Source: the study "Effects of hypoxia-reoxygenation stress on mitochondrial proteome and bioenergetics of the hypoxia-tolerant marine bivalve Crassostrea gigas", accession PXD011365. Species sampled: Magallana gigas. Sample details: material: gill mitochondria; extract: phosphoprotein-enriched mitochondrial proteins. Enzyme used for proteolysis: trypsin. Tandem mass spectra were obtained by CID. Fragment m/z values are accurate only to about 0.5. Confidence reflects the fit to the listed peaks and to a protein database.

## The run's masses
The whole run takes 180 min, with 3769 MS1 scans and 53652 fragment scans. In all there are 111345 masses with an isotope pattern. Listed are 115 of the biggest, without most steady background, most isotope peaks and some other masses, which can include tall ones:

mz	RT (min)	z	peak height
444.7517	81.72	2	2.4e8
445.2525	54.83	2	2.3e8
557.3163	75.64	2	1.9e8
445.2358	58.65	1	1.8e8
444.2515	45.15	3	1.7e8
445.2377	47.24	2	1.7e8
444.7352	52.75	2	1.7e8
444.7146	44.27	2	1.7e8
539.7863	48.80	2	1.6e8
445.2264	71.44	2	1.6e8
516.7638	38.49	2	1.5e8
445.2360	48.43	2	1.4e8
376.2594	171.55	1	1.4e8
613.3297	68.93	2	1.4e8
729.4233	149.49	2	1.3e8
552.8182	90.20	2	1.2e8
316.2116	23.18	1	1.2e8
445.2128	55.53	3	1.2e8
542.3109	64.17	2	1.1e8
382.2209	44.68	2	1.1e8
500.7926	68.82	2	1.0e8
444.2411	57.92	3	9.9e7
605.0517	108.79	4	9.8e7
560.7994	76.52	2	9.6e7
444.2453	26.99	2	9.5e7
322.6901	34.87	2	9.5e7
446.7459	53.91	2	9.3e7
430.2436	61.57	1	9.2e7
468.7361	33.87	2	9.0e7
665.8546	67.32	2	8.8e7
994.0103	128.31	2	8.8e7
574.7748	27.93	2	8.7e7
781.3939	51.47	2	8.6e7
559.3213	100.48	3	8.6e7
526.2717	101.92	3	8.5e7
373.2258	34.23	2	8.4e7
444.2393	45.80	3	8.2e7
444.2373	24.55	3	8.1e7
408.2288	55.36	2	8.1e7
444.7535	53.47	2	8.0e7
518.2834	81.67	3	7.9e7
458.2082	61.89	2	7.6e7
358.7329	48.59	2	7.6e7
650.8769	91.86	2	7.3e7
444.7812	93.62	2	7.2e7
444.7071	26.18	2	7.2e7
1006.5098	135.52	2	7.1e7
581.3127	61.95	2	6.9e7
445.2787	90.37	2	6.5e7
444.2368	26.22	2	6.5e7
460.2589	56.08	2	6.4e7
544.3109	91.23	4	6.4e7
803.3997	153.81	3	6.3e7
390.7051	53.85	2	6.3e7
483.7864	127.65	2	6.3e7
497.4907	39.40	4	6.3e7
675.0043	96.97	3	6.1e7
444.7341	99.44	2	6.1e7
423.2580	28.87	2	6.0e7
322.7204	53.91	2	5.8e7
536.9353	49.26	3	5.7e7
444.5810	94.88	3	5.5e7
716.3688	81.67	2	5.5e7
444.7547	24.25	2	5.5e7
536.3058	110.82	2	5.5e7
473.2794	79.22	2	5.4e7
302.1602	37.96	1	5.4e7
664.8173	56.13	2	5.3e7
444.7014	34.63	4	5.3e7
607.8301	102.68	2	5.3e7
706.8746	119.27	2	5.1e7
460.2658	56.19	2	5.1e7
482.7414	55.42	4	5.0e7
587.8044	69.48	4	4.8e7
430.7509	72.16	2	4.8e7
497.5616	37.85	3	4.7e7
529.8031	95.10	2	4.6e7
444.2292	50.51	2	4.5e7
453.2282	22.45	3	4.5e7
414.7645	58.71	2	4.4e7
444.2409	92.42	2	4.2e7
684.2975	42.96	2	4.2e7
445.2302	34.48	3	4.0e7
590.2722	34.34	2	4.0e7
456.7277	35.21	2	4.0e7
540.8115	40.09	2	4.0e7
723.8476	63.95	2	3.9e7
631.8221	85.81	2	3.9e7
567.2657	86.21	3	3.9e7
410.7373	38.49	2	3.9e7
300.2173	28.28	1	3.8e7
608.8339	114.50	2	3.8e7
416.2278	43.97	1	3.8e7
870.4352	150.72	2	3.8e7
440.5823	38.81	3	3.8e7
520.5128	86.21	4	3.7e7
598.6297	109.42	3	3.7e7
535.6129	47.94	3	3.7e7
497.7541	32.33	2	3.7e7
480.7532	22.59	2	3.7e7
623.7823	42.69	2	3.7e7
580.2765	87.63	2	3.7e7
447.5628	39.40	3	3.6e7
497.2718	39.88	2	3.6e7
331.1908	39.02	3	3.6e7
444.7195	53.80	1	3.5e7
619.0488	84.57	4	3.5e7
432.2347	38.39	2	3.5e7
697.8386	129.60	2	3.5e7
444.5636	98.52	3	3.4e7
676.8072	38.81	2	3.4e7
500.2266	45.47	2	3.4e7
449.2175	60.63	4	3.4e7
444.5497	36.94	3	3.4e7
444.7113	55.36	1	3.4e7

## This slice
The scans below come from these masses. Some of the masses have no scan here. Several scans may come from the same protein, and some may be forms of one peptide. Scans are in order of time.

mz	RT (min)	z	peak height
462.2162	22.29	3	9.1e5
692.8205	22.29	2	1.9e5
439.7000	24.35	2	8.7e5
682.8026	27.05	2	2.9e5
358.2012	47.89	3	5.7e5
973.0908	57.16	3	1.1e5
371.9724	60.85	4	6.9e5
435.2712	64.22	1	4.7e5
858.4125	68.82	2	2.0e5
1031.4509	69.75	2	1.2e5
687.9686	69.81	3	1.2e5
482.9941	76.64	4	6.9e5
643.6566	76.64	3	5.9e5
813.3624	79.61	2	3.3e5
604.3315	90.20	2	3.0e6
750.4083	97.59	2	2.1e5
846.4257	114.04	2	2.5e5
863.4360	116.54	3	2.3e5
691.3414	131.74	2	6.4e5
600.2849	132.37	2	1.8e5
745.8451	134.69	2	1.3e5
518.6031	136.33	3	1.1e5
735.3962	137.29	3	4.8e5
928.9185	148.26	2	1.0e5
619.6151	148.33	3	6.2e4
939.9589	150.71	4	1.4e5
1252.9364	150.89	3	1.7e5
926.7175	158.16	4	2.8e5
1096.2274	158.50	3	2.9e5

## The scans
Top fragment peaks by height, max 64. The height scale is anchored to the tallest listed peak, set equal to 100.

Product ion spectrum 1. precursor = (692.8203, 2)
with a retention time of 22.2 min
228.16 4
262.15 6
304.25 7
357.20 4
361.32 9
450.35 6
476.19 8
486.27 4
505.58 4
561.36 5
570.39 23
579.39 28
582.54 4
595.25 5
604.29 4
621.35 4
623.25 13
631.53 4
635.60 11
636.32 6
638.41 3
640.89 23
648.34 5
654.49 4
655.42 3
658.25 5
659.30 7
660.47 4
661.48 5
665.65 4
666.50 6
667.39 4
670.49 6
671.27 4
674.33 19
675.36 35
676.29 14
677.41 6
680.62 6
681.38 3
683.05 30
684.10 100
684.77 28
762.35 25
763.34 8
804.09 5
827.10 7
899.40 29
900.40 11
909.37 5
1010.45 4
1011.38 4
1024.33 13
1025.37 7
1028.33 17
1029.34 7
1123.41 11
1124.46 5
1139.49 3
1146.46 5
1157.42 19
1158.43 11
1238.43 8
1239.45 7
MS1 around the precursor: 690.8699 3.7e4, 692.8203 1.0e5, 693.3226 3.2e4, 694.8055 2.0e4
Interpretation: NIEEHASQDVDK
Probability: 99%
Lower-ranked matches: none close
Annotated peaks:
y2 262.15
y3 361.32
y4 476.19
y5 604.29
y7 762.35
y8 899.40
y8 2+ 450.35
y9 1028.33
y10 1157.42
y10 2+ 579.39
y11 2+ 635.60
b2 228.16
b3 357.20
b4 486.27
b5 623.25
b8 909.37
b9 1024.33
b10 1123.41
b11 1238.43
y6-NH3 674.33
y9-H2O 1010.45
y9-NH3 1011.38
y10-H2O 1139.49
y10-H2O 2+ 570.39
a5 595.25
parent-H2O 2+ 684.10
parent-NH3 2+ 684.77
y7 M+1 763.34
y8 M+1 900.40
b9 M+1 1025.37
y9 M+1 1029.34
b10 M+1 1124.46
y10 M+1 1158.43
b11 M+1 1239.45

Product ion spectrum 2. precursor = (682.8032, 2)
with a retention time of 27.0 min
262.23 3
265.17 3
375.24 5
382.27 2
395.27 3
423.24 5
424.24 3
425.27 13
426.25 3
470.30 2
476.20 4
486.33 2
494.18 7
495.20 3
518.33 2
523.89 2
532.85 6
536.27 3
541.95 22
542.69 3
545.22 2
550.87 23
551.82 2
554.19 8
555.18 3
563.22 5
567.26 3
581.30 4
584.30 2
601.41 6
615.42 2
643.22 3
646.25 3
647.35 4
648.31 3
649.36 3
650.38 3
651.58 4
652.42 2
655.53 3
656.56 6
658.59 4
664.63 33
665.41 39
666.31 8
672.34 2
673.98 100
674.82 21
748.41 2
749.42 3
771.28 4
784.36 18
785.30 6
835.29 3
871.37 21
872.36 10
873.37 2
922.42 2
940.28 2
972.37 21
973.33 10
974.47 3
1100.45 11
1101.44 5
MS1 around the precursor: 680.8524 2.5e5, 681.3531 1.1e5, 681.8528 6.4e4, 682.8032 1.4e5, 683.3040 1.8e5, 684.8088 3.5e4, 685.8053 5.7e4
Interpretation: YTQTSTEEYSR
Probability: 99%
Lower-ranked matches: none close
Annotated peaks:
y2 262.23
y3 425.27
y4 554.19
y6 784.36
y7 871.37
y8 972.37
y9 1100.45
y9 2+ 550.87
b2 265.17
b4 494.18
b5 581.30
b8 940.28
y4-H2O 536.27
y9-H2O 2+ 541.95
b3-H2O 375.24
b4-H2O 476.20
b5-H2O 563.22
b8-H2O 922.42
parent-H2O 2+ 673.98
y3 M+1 426.25
y4 M+1 555.18
y6 M+1 785.30
y7 M+1 872.36
y8 M+1 973.33
y9 M+1 1101.44

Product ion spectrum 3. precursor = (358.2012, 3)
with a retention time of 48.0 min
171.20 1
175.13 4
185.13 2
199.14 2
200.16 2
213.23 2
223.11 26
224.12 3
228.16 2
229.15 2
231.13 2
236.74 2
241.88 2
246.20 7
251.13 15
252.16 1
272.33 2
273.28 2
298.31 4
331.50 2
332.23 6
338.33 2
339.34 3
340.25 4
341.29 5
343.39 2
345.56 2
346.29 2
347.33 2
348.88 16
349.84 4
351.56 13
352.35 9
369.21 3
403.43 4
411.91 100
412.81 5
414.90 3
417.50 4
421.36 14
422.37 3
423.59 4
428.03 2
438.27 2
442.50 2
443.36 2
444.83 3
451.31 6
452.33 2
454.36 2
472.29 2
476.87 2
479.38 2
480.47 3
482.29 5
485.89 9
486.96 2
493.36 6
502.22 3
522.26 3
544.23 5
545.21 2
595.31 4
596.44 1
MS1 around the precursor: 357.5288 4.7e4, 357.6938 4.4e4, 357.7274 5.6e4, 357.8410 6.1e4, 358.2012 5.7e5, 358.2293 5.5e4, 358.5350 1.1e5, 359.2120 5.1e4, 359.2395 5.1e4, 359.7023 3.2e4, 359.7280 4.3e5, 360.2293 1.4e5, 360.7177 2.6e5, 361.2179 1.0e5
Interpretation: SYNILIHGR
Probability: 99%
Lower-ranked matches: none close
Annotated peaks:
y1 175.13
y3 369.21
y4 482.29
y5 595.31
y7 2+ 411.91
b2 251.13
b7 2+ 421.36
a2 223.11
y5 M+1 596.44

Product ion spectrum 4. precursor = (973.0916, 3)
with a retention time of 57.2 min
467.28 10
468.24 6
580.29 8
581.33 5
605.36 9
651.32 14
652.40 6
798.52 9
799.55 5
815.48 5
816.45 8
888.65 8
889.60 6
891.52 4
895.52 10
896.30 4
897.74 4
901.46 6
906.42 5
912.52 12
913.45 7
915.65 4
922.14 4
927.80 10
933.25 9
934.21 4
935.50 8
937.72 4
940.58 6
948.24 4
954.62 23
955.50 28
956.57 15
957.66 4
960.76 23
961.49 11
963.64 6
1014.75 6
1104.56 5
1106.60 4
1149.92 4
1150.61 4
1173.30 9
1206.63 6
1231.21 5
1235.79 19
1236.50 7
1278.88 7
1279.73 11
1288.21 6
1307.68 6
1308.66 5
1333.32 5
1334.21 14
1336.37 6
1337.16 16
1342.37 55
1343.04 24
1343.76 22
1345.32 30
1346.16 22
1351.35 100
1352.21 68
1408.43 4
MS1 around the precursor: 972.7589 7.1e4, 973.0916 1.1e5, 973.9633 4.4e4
Interpretation: ILDNDDNENHVESTNTTDNRGDSGSPV selected as M+2
Probability: 85%
Lower-ranked matches: ILDNDDNENHVESTNTTDN(deam)RGDSGSPV selected as M+1 [5%]
The extra dalton could be deamidation or an isotope peak.
Annotated peaks (best match):
y9 888.65
y11 1104.56
y22 2+ 1173.30
y25 2+ 1345.32
b16 2+ 906.42
b22 2+ 1235.79
b24 2+ 1307.68
b25 2+ 1351.35
y13-H2O 2+ 651.32
b25-H2O 2+ 1342.37
y9 M+1 889.60

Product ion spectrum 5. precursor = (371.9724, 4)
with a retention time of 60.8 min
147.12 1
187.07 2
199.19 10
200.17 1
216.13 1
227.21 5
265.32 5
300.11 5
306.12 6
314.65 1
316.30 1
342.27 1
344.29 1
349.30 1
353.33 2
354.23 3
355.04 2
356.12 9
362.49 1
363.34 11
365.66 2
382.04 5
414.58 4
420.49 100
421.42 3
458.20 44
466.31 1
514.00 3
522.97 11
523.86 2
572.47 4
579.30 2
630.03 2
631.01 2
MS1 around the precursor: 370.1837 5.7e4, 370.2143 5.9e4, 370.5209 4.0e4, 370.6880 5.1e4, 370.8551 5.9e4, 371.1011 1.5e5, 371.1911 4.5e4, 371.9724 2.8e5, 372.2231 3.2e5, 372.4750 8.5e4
Interpretation: no confident match

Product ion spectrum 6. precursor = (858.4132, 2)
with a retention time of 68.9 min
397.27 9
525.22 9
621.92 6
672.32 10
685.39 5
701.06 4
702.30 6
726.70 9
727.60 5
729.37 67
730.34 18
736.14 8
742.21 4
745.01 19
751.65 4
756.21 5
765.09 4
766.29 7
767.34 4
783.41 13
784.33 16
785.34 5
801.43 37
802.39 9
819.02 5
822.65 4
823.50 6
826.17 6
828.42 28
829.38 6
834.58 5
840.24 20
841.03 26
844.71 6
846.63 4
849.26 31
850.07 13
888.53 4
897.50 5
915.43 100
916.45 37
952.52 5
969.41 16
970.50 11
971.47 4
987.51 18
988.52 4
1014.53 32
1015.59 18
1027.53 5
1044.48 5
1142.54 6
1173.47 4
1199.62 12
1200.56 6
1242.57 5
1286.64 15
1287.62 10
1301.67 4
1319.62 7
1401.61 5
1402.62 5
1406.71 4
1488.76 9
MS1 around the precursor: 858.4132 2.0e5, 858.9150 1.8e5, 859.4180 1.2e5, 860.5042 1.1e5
Interpretation: INSDSGQVSVGFQSYK
Probability: 99%
Lower-ranked matches: none close
Annotated peaks:
y3 397.27
y4 525.22
y5 672.32
y6 729.37
y7 828.42
y8 915.43
y9 1014.53
y10 1142.54
y11 1199.62
y12 1286.64
y13 1401.61
y14 1488.76
y14 2+ 745.01
b7 702.30
b8 801.43
b9 888.53
b10 987.51
b11 1044.48
b13 1319.62
b14 1406.71
y8-H2O 897.50
b7-NH3 685.39
b8-H2O 783.41
b8-NH3 784.33
b10-H2O 969.41
b11-NH3 1027.53
b12-H2O 1173.47
b13-H2O 1301.67
parent-H2O 2+ 849.26
y6 M+1 730.34
b8-NH3 M+1 785.34
b8 M+1 802.39
y7 M+1 829.38
y8 M+1 916.45
b10 M+1 988.52
y9 M+1 1015.59
y11 M+1 1200.56
y12 M+1 1287.62
y13 M+1 1402.62

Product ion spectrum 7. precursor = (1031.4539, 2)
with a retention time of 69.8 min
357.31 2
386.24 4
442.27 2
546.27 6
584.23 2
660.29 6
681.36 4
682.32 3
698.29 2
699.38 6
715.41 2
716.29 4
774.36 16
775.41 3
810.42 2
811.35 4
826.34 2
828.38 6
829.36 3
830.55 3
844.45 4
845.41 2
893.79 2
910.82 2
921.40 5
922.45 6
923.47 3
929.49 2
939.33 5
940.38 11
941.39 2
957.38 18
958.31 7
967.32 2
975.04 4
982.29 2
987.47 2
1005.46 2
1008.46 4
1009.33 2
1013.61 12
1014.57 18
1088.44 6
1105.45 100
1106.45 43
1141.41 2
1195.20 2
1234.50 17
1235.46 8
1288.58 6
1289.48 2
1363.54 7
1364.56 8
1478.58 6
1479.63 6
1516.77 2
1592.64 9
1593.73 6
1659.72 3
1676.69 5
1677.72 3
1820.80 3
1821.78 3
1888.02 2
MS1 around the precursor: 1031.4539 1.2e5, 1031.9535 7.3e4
Interpretation: LQDINDEEPSFNNC(cam)PNR
Probability: 99%
Lower-ranked matches: none close
Annotated peaks:
y3 386.24
y4 546.27
y5 660.29
y6 774.36
y7 921.40
y8 1008.46
y9 1105.45
y10 1234.50
y11 1363.54
y12 1478.58
y13 1592.64
y15 1820.80
y15 2+ 910.82
y16 2+ 975.04
b5 584.23
b6 699.38
b7 828.38
b8 957.38
b10 1141.41
b11 1288.58
b13 1516.77
b14 1676.69
y9-NH3 1088.44
b6-H2O 681.36
b7-H2O 810.42
b7-NH3 811.35
b8-H2O 939.33
b8-NH3 940.38
b14-NH3 1659.72
a4 442.27
y6 M+1 775.41
b7 M+1 829.36
b8-NH3 M+1 941.39
b8 M+1 958.31
y8 M+1 1009.33
y9 M+1 1106.45
y10 M+1 1235.46
b11 M+1 1289.48
y11 M+1 1364.56
y12 M+1 1479.63
y13 M+1 1593.73
b14 M+1 1677.72
y15 M+1 1821.78

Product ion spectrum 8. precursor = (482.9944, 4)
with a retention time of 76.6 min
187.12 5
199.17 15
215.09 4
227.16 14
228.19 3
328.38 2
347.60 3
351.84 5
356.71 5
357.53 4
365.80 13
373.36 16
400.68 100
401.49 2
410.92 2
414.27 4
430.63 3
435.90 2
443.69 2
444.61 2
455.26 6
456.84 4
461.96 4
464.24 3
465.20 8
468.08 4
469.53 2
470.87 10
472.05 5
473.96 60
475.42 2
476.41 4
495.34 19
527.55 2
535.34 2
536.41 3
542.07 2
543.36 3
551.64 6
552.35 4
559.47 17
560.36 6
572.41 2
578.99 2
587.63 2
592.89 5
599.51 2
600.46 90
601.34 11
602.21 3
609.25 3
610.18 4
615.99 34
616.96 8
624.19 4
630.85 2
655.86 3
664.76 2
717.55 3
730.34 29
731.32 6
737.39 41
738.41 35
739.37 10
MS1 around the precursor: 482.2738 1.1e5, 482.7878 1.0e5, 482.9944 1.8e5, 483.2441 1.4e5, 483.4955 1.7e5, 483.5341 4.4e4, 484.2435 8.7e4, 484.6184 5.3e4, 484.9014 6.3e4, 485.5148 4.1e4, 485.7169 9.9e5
Interpretation: KIDDEEPIEDIRDVSR
Probability: 90%
Lower-ranked matches: none close
Annotated peaks:
y6 2+ 373.36
y8 2+ 495.34
y10 2+ 600.46
y10 3+ 400.68
b6 730.34
b6 2+ 365.80
b8 2+ 470.87
b6 M+1 731.32

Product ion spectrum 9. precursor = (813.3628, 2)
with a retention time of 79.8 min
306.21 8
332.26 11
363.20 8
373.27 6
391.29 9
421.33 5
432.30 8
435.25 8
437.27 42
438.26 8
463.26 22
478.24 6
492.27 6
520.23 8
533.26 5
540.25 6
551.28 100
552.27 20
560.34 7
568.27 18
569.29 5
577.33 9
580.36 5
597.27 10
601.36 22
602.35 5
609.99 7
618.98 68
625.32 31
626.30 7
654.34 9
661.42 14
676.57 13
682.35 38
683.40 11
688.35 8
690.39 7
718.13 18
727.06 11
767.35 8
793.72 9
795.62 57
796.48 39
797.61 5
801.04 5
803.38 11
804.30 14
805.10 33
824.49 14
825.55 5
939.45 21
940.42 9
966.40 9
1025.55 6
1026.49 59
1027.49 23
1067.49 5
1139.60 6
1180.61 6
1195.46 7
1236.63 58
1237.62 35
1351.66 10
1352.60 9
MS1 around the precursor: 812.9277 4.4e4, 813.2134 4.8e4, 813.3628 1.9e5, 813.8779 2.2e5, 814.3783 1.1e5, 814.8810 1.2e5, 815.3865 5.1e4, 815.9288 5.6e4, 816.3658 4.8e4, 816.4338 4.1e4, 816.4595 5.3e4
Interpretation: not identified

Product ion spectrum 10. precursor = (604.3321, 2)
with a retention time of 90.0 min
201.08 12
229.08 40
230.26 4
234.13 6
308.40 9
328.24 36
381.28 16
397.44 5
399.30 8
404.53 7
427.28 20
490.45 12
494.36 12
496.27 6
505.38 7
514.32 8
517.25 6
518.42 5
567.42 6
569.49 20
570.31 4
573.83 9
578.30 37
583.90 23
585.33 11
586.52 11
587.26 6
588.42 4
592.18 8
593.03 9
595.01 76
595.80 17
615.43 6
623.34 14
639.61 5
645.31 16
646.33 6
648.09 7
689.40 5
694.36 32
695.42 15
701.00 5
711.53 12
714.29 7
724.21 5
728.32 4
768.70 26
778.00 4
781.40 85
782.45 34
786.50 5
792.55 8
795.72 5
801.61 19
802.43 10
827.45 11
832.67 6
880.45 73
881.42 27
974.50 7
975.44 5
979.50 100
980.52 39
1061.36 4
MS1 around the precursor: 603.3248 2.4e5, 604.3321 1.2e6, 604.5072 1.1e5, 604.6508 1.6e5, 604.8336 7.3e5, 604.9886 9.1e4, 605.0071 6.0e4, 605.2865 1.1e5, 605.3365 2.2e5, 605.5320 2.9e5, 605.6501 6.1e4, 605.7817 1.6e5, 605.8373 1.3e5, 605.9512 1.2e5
Interpretation: VEVVSAELFSK
Probability: 99%
Lower-ranked matches: none close
Annotated peaks:
y2 234.13
y3 381.28
y4 494.36
y5 623.34
y6 694.36
y7 781.40
y8 880.45
y9 979.50
y9 2+ 490.45
b2 229.08
b3 328.24
b4 427.28
b5 514.32
b6 585.33
b7 714.29
b8 827.45
b9 974.50
b5-H2O 496.27
b6-H2O 567.42
a2 201.08
a4 399.30
parent-H2O 2+ 595.01
y6 M+1 695.42
y7 M+1 782.45
y8 M+1 881.42
b9 M+1 975.44
y9 M+1 980.52

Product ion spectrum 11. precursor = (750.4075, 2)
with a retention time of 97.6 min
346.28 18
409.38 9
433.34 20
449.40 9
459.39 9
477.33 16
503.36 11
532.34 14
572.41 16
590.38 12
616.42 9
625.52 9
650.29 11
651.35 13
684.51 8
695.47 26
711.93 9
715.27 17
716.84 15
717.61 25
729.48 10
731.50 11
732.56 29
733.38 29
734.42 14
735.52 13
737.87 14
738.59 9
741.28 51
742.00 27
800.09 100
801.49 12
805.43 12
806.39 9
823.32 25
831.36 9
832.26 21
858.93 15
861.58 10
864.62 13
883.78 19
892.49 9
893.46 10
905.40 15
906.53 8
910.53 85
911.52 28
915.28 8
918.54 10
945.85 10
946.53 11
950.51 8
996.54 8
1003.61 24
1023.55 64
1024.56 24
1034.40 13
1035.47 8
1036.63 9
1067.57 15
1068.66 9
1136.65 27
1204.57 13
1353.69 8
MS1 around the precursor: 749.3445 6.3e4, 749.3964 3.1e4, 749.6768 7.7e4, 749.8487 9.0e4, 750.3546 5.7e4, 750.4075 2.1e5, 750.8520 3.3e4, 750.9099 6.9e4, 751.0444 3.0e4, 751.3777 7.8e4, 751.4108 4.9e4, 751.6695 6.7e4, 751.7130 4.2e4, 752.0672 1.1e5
Interpretation: YSIILSQYVNTAK
Probability: 99%
Lower-ranked matches: none close
Annotated peaks:
y4 433.34
y5 532.34
y6 695.47
y7 823.32
y8 910.53
y9 1023.55
y10 1136.65
y11 2+ 625.52
b4 477.33
b5 590.38
b7 805.43
b9 1067.57
b12 1353.69
y8-H2O 892.49
y8-NH3 893.46
b3-H2O 346.28
b4-H2O 459.39
b5-H2O 572.41
b8-H2O 950.51
a4 449.40
parent-H2O 2+ 741.28
y8 M+1 911.52
y9 M+1 1024.56
b9 M+1 1068.66

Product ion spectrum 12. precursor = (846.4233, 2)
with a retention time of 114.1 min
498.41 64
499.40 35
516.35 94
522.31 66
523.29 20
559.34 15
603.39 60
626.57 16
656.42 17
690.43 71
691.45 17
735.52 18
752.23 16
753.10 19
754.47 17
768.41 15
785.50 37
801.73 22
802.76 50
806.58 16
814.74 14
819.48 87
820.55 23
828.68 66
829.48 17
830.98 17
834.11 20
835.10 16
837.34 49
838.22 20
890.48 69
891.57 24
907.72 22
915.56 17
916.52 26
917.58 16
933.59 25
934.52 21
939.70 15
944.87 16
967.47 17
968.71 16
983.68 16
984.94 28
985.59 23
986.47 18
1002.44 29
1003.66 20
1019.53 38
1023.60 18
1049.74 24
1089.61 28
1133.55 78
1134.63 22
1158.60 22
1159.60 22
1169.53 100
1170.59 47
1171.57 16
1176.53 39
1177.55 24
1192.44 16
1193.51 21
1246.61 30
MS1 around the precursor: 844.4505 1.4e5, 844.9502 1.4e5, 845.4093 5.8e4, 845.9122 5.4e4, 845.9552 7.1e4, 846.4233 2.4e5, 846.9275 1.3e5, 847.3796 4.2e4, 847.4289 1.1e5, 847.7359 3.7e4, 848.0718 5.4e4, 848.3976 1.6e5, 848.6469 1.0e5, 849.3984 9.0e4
Interpretation: LANFLNEAESSPLMR
Probability: 99%
Lower-ranked matches: none close
Annotated peaks:
y4 516.35
y5 603.39
y6 690.43
y7 819.48
y8 890.48
y9 1019.53
y10 1133.55
y11 1246.61
y13 2+ 754.47
b5 559.34
b9 1002.44
b10 1089.61
b11 1176.53
y4-H2O 498.41
b6-NH3 656.42
b11-H2O 1158.60
b11-NH3 1159.60
parent-H2O 2+ 837.34
y6 M+1 691.45
y7 M+1 820.55
y8 M+1 891.57
y10 M+1 1134.63
b11 M+1 1177.55

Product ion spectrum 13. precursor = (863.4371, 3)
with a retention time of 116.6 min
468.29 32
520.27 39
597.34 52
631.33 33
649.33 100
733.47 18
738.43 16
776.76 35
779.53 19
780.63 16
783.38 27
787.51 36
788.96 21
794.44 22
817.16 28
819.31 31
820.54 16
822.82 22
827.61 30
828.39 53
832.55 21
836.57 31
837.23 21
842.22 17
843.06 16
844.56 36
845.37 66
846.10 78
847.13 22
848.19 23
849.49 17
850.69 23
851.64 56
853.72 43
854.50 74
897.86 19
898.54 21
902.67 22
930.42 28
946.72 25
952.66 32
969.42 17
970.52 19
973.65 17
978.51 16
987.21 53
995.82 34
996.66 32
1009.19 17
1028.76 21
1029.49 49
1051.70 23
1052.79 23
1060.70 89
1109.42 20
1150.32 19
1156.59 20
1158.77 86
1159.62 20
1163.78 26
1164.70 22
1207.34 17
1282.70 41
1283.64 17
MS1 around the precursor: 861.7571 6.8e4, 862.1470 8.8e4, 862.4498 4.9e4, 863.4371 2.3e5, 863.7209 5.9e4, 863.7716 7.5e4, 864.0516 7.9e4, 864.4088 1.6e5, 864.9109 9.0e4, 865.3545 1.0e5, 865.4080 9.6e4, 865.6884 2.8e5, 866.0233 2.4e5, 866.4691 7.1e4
Interpretation: AVDRDSGVNGEIVYTIDSVEPVPR selected as M+1
Probability: 90%
Lower-ranked matches: none close
Annotated peaks:
y4 468.29
y5 597.34
y7 783.38
y8 898.54
b14 2+ 738.43
b15 2+ 788.96
b16 2+ 845.37
b18 2+ 946.72
b19 2+ 995.82
b20 2+ 1060.70
b21 2+ 1109.42
b22 2+ 1158.77
b23 2+ 1207.34
b20-H2O 2+ 1051.70

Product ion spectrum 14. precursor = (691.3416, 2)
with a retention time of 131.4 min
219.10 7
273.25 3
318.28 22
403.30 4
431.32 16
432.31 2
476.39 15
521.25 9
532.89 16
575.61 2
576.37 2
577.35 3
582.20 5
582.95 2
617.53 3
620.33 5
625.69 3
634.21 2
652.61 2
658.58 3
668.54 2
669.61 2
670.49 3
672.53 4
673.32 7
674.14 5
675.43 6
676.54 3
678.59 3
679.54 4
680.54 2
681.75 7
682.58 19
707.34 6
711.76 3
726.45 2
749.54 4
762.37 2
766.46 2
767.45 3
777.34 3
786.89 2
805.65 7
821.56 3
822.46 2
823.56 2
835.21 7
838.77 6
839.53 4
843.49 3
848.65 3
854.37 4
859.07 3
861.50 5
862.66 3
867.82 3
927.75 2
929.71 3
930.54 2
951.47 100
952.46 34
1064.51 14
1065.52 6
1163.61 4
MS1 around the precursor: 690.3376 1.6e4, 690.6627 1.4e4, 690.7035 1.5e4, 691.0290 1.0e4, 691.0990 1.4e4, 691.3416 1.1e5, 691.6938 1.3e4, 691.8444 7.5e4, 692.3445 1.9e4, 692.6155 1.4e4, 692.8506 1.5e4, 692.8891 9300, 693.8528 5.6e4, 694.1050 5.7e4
Interpretation: SMVLPFSVWC(cam)R
Probability: 99%
Lower-ranked matches: none close
Annotated peaks:
y3 521.25
y4 620.33
y5 707.34
y6 854.37
y7 951.47
y7 2+ 476.39
y8 1064.51
y8 2+ 532.89
y9 1163.61
b2 219.10
b3 318.28
b4 431.32
b6 675.43
b7 762.37
b8 861.50
b8-H2O 843.49
a4 403.30
parent-H2O 2+ 682.58
b4 M+1 432.31
b6 M+1 676.54
b8 M+1 862.66
y7 M+1 952.46
y8 M+1 1065.52

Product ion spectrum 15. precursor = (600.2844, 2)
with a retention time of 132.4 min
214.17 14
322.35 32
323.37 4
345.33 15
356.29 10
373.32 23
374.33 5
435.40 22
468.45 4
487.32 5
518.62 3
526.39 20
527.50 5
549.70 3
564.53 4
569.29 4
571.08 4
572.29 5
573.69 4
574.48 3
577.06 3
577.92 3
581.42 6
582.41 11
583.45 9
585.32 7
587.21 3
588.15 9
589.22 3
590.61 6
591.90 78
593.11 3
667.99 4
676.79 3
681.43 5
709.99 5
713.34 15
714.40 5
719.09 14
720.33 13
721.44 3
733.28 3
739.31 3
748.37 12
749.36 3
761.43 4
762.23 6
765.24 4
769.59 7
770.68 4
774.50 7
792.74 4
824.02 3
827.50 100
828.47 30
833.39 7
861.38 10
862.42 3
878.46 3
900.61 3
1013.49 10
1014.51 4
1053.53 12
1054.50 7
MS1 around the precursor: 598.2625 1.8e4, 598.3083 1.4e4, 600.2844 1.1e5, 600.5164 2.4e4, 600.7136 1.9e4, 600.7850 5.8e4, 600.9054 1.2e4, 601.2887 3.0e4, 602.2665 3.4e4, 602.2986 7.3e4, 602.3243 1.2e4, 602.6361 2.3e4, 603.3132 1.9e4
Interpretation: WWNDYIFR
Probability: 98%
Lower-ranked matches: none close
Annotated peaks:
y2 322.35
y3 435.40
y5 713.34
y6 827.50
y7 1013.49
b2 373.32
b3 487.32
b6 878.46
y4-NH3 581.42
b4-NH3 585.32
b5-NH3 748.37
b6-NH3 861.38
a2 345.33
b2 M+1 374.33
y5 M+1 714.40
b5-NH3 M+1 749.36
y6 M+1 828.47
b6-NH3 M+1 862.42
y7 M+1 1014.51

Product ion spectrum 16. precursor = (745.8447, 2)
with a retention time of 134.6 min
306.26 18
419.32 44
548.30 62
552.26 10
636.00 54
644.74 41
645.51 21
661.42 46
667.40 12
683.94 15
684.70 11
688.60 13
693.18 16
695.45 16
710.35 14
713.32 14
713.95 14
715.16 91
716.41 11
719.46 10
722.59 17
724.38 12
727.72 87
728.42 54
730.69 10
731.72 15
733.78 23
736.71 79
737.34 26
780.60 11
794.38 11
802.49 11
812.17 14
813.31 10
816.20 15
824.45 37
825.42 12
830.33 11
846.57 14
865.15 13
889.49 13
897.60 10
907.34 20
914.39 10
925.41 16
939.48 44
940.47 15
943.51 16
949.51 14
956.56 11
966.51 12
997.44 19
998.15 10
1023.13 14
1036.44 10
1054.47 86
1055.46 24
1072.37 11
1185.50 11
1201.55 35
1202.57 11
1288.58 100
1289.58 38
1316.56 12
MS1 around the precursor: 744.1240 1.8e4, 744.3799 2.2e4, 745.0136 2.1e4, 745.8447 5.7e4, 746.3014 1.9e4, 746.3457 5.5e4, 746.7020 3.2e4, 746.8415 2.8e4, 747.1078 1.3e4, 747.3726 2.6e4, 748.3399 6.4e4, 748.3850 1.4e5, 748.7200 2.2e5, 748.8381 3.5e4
Interpretation: TTSFDDYLELMR
Probability: 99%
Lower-ranked matches: none close
Annotated peaks:
y2 306.26
y3 419.32
y4 548.30
y5 661.42
y6 824.45
y7 939.48
y8 1054.47
y9 1201.55
y10 1288.58
y10 2+ 644.74
y11 2+ 695.45
b5 552.26
b6 667.40
b7 830.33
b8 943.51
b9 1072.37
b10 1185.50
b11 1316.56
b8-H2O 925.41
parent-H2O 2+ 736.71
y6 M+1 825.42
y7 M+1 940.47
y8 M+1 1055.46
y9 M+1 1202.57
y10 M+1 1289.58

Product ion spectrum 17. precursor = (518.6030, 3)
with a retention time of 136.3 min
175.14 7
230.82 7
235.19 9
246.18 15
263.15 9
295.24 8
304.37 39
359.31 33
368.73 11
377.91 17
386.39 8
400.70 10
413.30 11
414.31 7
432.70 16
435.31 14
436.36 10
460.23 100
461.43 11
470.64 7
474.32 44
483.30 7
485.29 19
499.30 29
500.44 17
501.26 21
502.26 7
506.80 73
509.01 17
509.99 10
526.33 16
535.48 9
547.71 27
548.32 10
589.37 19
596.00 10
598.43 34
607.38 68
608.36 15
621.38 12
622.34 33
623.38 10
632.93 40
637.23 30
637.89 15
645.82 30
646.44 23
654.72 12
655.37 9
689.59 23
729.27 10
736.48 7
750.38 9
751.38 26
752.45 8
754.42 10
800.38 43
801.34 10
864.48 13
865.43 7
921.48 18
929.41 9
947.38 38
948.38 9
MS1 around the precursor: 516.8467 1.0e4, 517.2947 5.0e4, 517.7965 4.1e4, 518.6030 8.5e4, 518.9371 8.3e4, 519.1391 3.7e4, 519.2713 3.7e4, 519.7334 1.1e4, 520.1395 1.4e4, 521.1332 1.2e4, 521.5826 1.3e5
Interpretation: ASINVEDAFFTLAR
Probability: 99%
Lower-ranked matches: none close
Annotated peaks:
y1 175.14
y2 246.18
y3 359.31
y4 460.23
y4 2+ 230.82
y5 607.38
y5 2+ 304.37
y6 754.42
y6 2+ 377.91
y7 2+ 413.30
y8 2+ 470.64
y9 2+ 535.48
b5 485.29
b7 729.27
b8 800.38
b8 2+ 400.70
b9 947.38
b9 2+ 474.32
b10 2+ 547.71
b11 2+ 598.43
y6-H2O 736.48
b9-H2O 929.41
b12-H2O 2+ 645.82
y5-H2O or b11-H2O 2+ 589.37
y5 M+1 608.36
b8 M+1 801.34
b9 M+1 948.38

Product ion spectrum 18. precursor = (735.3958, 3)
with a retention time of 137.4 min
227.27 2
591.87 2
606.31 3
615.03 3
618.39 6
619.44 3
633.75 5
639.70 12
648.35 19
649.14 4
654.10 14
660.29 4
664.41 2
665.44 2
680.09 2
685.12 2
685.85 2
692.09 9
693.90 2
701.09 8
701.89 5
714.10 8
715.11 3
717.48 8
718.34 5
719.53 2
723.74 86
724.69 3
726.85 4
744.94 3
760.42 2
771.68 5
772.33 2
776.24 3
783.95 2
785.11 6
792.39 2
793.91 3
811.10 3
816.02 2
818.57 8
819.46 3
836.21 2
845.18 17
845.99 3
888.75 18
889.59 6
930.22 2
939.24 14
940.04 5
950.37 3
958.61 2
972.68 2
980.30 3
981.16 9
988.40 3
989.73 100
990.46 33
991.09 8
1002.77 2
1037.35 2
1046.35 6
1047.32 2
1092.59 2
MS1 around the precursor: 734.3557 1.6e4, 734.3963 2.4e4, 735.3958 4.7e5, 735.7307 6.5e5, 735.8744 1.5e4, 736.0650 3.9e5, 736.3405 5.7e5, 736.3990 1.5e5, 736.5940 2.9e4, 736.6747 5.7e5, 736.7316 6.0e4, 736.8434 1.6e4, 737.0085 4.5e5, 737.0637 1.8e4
Interpretation: ILTTSFDVVHSWTVPAFGVK
Probability: 99%
Lower-ranked matches: none close
Annotated peaks:
y6 618.39
y7 717.48
y8 818.57
y11 2+ 615.03
y13 2+ 714.10
y14 2+ 771.68
y15 2+ 845.18
y16 2+ 888.75
y17 2+ 939.24
y18 2+ 989.73
y19 2+ 1046.35
b2 227.27
b14 2+ 793.91
b9-H2O 958.61
y19-H2O 3+ or y19-NH3 3+ 692.09
y6 M+1 619.44
y8 M+1 819.46

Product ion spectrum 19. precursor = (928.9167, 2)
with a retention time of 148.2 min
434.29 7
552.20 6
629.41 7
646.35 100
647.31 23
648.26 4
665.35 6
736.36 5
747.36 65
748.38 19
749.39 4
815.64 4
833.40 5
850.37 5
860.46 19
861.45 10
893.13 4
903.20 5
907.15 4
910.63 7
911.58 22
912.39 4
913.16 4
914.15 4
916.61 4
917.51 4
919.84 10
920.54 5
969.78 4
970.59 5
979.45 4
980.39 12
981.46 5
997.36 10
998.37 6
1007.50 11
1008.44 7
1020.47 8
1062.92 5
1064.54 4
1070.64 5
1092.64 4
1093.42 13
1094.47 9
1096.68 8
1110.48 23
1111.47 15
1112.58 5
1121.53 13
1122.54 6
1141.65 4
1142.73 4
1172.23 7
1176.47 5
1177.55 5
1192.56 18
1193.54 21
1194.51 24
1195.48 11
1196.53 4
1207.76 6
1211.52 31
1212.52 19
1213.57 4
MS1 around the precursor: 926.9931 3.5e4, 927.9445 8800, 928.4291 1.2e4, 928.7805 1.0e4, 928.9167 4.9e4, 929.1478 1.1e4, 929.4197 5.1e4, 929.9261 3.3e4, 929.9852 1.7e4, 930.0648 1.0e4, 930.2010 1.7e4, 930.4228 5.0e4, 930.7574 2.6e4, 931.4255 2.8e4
Interpretation: C(cam)FEDIANFLTPDMQR
Probability: 99%
Lower-ranked matches: none close
Annotated peaks:
y3 434.29
y5 646.35
y6 747.36
y7 860.46
y8 1007.50
y9 1121.53
y10 1192.56
b4 552.20
b5 665.35
b6 736.36
b7 850.37
b8 997.36
b9 1110.48
b10 1211.52
b7-NH3 833.40
b8-H2O 979.45
b8-NH3 980.39
b9-NH3 1093.42
b10-H2O 1193.54
b10-NH3 1194.51
parent-H2O 2+ 919.84
y6 M+1 748.38
y7 M+1 861.45
b8-NH3 M+1 981.46
b8 M+1 998.37
y8 M+1 1008.44
b9-NH3 M+1 1094.47
b9 M+1 1111.47
y9 M+1 1122.54
b10-NH3 M+1 1195.48
b10 M+1 1212.52

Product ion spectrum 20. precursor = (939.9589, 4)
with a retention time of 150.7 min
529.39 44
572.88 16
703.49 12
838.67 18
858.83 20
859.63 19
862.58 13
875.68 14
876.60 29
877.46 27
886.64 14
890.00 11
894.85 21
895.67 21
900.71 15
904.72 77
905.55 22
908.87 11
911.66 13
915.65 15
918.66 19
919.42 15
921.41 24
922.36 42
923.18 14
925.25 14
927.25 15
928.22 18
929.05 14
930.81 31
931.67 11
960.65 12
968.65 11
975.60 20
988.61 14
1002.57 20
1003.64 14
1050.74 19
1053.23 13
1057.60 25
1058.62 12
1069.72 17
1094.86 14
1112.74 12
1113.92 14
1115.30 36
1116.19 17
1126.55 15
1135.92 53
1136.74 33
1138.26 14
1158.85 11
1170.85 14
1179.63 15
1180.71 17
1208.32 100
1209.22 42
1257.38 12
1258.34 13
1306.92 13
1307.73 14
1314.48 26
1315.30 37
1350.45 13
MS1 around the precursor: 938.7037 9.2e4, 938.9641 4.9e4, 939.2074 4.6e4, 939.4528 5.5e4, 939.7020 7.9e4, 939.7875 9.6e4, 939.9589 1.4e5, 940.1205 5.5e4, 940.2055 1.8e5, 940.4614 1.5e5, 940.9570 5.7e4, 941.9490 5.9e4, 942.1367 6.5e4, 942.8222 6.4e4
Interpretation: VIDSFDGTTSLNEVQSILSSQNLYSPGPC(cam)EPATTK selected as M+1
Probability: 50%
Lower-ranked matches: none close
Annotated peaks:
y10 1057.60
y10 2+ 529.39
y11 2+ 572.88
y12 1307.73
y18 2+ 975.60
b24 2+ 1306.92
b25 2+ 1350.45
y11-H2O 1126.55
b18 2+ or y9 960.65
y10 M+1 1058.62

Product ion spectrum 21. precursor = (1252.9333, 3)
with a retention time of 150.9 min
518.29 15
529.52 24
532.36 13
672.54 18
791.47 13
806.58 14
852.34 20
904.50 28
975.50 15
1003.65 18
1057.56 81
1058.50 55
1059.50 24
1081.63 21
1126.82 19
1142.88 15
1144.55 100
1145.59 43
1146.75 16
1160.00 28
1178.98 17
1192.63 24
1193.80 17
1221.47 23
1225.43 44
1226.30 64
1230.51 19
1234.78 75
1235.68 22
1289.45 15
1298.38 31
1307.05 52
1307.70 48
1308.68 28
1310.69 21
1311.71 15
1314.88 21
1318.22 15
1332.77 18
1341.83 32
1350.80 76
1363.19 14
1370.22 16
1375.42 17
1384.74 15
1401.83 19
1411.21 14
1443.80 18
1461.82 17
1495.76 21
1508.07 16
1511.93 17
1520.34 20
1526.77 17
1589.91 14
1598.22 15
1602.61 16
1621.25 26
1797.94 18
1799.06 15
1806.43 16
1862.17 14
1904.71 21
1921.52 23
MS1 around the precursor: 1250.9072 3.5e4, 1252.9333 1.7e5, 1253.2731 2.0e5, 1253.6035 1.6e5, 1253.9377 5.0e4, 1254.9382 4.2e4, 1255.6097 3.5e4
Interpretation: VIDSFDGTTSLN(deam)EVQSILSSQNLYSPGPC(cam)EPATTK
Probability: 40%
Lower-ranked matches: VIDSFDGTTSLNEVQ(deam)SILSSQNLYSPGPC(cam)EPATTK [25%]
The fragments leave the site open.
Annotated peaks (best match):
y7 806.58
y10 1057.56
y10 2+ 529.52
y11 1144.55
y12 1307.70
y18 2+ 975.50
y26 2+ 1411.21
y30 2+ 1598.22
b17 2+ 904.50
b23 2+ 1225.43
b24 2+ 1307.05
b25 2+ 1350.80
b24-H2O 2+ 1298.38
b25-H2O 2+ 1341.83
y27 2+ or b14-H2O 1461.82
y10 M+1 1058.50
y11 M+1 1145.59
y12 M+1 1308.68

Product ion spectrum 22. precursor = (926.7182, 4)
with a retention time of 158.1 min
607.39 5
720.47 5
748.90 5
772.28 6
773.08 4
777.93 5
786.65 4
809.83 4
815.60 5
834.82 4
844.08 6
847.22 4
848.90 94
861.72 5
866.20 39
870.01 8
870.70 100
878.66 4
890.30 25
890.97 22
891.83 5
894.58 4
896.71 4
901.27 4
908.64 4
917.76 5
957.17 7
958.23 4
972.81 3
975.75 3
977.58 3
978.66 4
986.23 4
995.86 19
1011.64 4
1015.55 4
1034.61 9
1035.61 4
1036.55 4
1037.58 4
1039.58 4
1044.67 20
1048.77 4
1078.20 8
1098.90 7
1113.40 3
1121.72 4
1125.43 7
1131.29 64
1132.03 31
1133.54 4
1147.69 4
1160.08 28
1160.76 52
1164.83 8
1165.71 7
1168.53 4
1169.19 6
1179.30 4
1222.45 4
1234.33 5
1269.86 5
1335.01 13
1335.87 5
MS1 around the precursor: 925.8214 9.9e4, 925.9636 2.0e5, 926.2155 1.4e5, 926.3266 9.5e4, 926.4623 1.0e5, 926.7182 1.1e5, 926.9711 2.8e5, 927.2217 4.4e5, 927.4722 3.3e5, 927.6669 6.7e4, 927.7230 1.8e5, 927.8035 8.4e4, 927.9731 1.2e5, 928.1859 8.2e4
Interpretation: LLSPYFDTVPQLDEDSKPDTSHAIGWALATFLR
Probability: 99%
Lower-ranked matches: none close
Annotated peaks:
y5 607.39
y6 720.47
y8 977.58
y9 1034.61
y10 1147.69
y24 2+ 1335.01
y24 3+ 890.30
y28 3+ 1044.67
y31 3+ 1160.08
b9 1036.55
b10 1133.54
b20 2+ 1132.03
b24 3+ 890.97
y9 M+1 1035.61

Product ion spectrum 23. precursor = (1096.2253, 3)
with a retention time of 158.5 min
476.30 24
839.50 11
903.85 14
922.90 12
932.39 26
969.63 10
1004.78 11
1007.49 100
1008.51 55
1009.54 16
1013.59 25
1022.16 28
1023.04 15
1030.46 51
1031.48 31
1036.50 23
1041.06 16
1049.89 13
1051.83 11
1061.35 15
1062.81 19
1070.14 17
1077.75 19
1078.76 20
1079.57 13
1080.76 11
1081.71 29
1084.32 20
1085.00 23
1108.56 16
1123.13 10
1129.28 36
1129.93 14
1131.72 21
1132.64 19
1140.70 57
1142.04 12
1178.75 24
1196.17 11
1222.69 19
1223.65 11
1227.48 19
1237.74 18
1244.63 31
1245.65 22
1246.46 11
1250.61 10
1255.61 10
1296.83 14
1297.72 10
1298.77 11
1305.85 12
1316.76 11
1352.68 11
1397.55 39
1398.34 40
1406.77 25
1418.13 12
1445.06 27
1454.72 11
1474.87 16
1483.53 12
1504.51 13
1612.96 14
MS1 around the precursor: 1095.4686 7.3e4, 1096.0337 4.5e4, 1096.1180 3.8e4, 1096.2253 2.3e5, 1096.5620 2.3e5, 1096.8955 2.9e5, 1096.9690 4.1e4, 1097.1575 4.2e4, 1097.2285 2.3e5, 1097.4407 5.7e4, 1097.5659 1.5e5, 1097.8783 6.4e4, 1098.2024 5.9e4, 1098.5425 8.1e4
Interpretation: FNVDPSTGLVTLAQTLDYENTPAYQLLFR
Probability: 90%
Lower-ranked matches: none close
Annotated peaks:
y6 839.50
y8 1007.49
y9 1108.56
y10 1222.69
y15 2+ 922.90
y17 2+ 1022.16
y18 2+ 1078.76
y19 2+ 1129.28
y20 2+ 1178.75
b4 476.30
b10 1030.46
b12 1244.63
b21 2+ 1140.70
b27 2+ 1483.53
b11 or b21-H2O 2+ 1131.72
y8 M+1 1008.51
b10 M+1 1031.48
y10 M+1 1223.65
b12 M+1 1245.65

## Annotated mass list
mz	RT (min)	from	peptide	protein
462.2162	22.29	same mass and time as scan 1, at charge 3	NIEEHASQDVDK	Ras-related protein Rab-8A (A0A8W8P4D7)
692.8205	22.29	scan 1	NIEEHASQDVDK	Ras-related protein Rab-8A (A0A8W8P4D7)
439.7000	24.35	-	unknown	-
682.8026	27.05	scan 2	YTQTSTEEYSR	Rho guanine nucleotide exchange factor 12 (A0A8W8LA03)
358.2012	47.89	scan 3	SYNILIHGR	Cadherin-23 (K1PXB6)
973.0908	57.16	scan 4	ILDNDDNENHVESTNTTDNRGDSGSPV selected as M+2	Rho guanine nucleotide exchange factor 12 (A0A8W8LA03)
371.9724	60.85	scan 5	unknown	-
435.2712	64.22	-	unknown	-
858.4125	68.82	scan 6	INSDSGQVSVGFQSYK	Cadherin-23 (K1PXB6)
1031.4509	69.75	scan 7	LQDINDEEPSFNNC(cam)PNR	Cadherin-23 (K1PXB6)
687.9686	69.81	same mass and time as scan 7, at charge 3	LQDINDEEPSFNNC(cam)PNR	Cadherin-23 (K1PXB6)
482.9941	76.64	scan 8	KIDDEEPIEDIRDVSR	-
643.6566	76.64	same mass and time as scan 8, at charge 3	KIDDEEPIEDIRDVSR	-
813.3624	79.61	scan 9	unknown	-
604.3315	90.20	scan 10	VEVVSAELFSK	COX2
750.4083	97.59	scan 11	YSIILSQYVNTAK	Cadherin-23 (K1PXB6)
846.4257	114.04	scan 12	LANFLNEAESSPLMR	Rho guanine nucleotide exchange factor 12 (A0A8W8LA03)
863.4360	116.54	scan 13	AVDRDSGVNGEIVYTIDSVEPVPR selected as M+1	Cadherin-23 (K1PXB6)
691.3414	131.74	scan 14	SMVLPFSVWC(cam)R	COX2
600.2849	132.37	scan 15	WWNDYIFR	Sarcoplasmic calcium-binding protein (K1QVZ9)
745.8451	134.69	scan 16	TTSFDDYLELMR	Heat shock 70 kDa protein 12B (K1QEG3)
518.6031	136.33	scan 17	ASINVEDAFFTLAR	Ras-related protein Rab-8A (A0A8W8P4D7)
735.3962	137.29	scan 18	ILTTSFDVVHSWTVPAFGVK	COX2
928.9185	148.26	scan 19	C(cam)FEDIANFLTPDMQR	Sarcoplasmic calcium-binding protein (K1QVZ9)
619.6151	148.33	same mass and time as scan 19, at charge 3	C(cam)FEDIANFLTPDMQR	Sarcoplasmic calcium-binding protein (K1QVZ9)
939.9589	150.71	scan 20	VIDSFDGTTSLNEVQSILSSQNLYSPGPC(cam)EPATTK selected as M+1 (only a guess)	Cadherin-23 (K1PXB6), if the peptide is right
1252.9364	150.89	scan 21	VIDSFDGTTSLN(deam)EVQSILSSQNLYSPGPC(cam)EPATTK (only a guess)	Cadherin-23 (K1PXB6), if the peptide is right
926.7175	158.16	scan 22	LLSPYFDTVPQLDEDSKPDTSHAIGWALATFLR	Rho guanine nucleotide exchange factor 12 (A0A8W8LA03)
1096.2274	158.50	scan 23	FNVDPSTGLVTLAQTLDYENTPAYQLLFR	Cadherin-23 (K1PXB6)

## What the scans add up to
- Scans 1 and 17: 2 peptides of Ras-related protein Rab-8A (A0A8W8P4D7, Magallana gigas). These scans cover residues 149-160 and 198-211 of its 251 residues.
- Scans 2, 4, 12 and 22: 4 peptides of Rho guanine nucleotide exchange factor 12 (A0A8W8LA03, Magallana gigas). These scans cover residues 645-677, 1091-1105, 1133-1143 and 1823-1849 of its 1849 residues.
- Scans 3, 6, 7, 11, 13 and 23: 6 peptides of Cadherin-23 (CGI_10025805, K1PXB6, Magallana gigas). These scans cover residues 606-634, 827-835, 1235-1258, 1428-1444, 1611-1623 and 1635-1650 of its 1872 residues. Scans 20 and 21 may belong here too.
- Scans 10, 14 and 18: 3 peptides of Cytochrome c oxidase subunit 2 (COX2, A0A0G2R561, Magallana gigas). These scans cover residues 141-171 and 211-221 of its 233 residues.
- Scans 15 and 19: 2 peptides of Sarcoplasmic calcium-binding protein (CGI_10006146, K1QVZ9, Magallana gigas). These scans cover residues 63-70 and 106-120 of its 188 residues.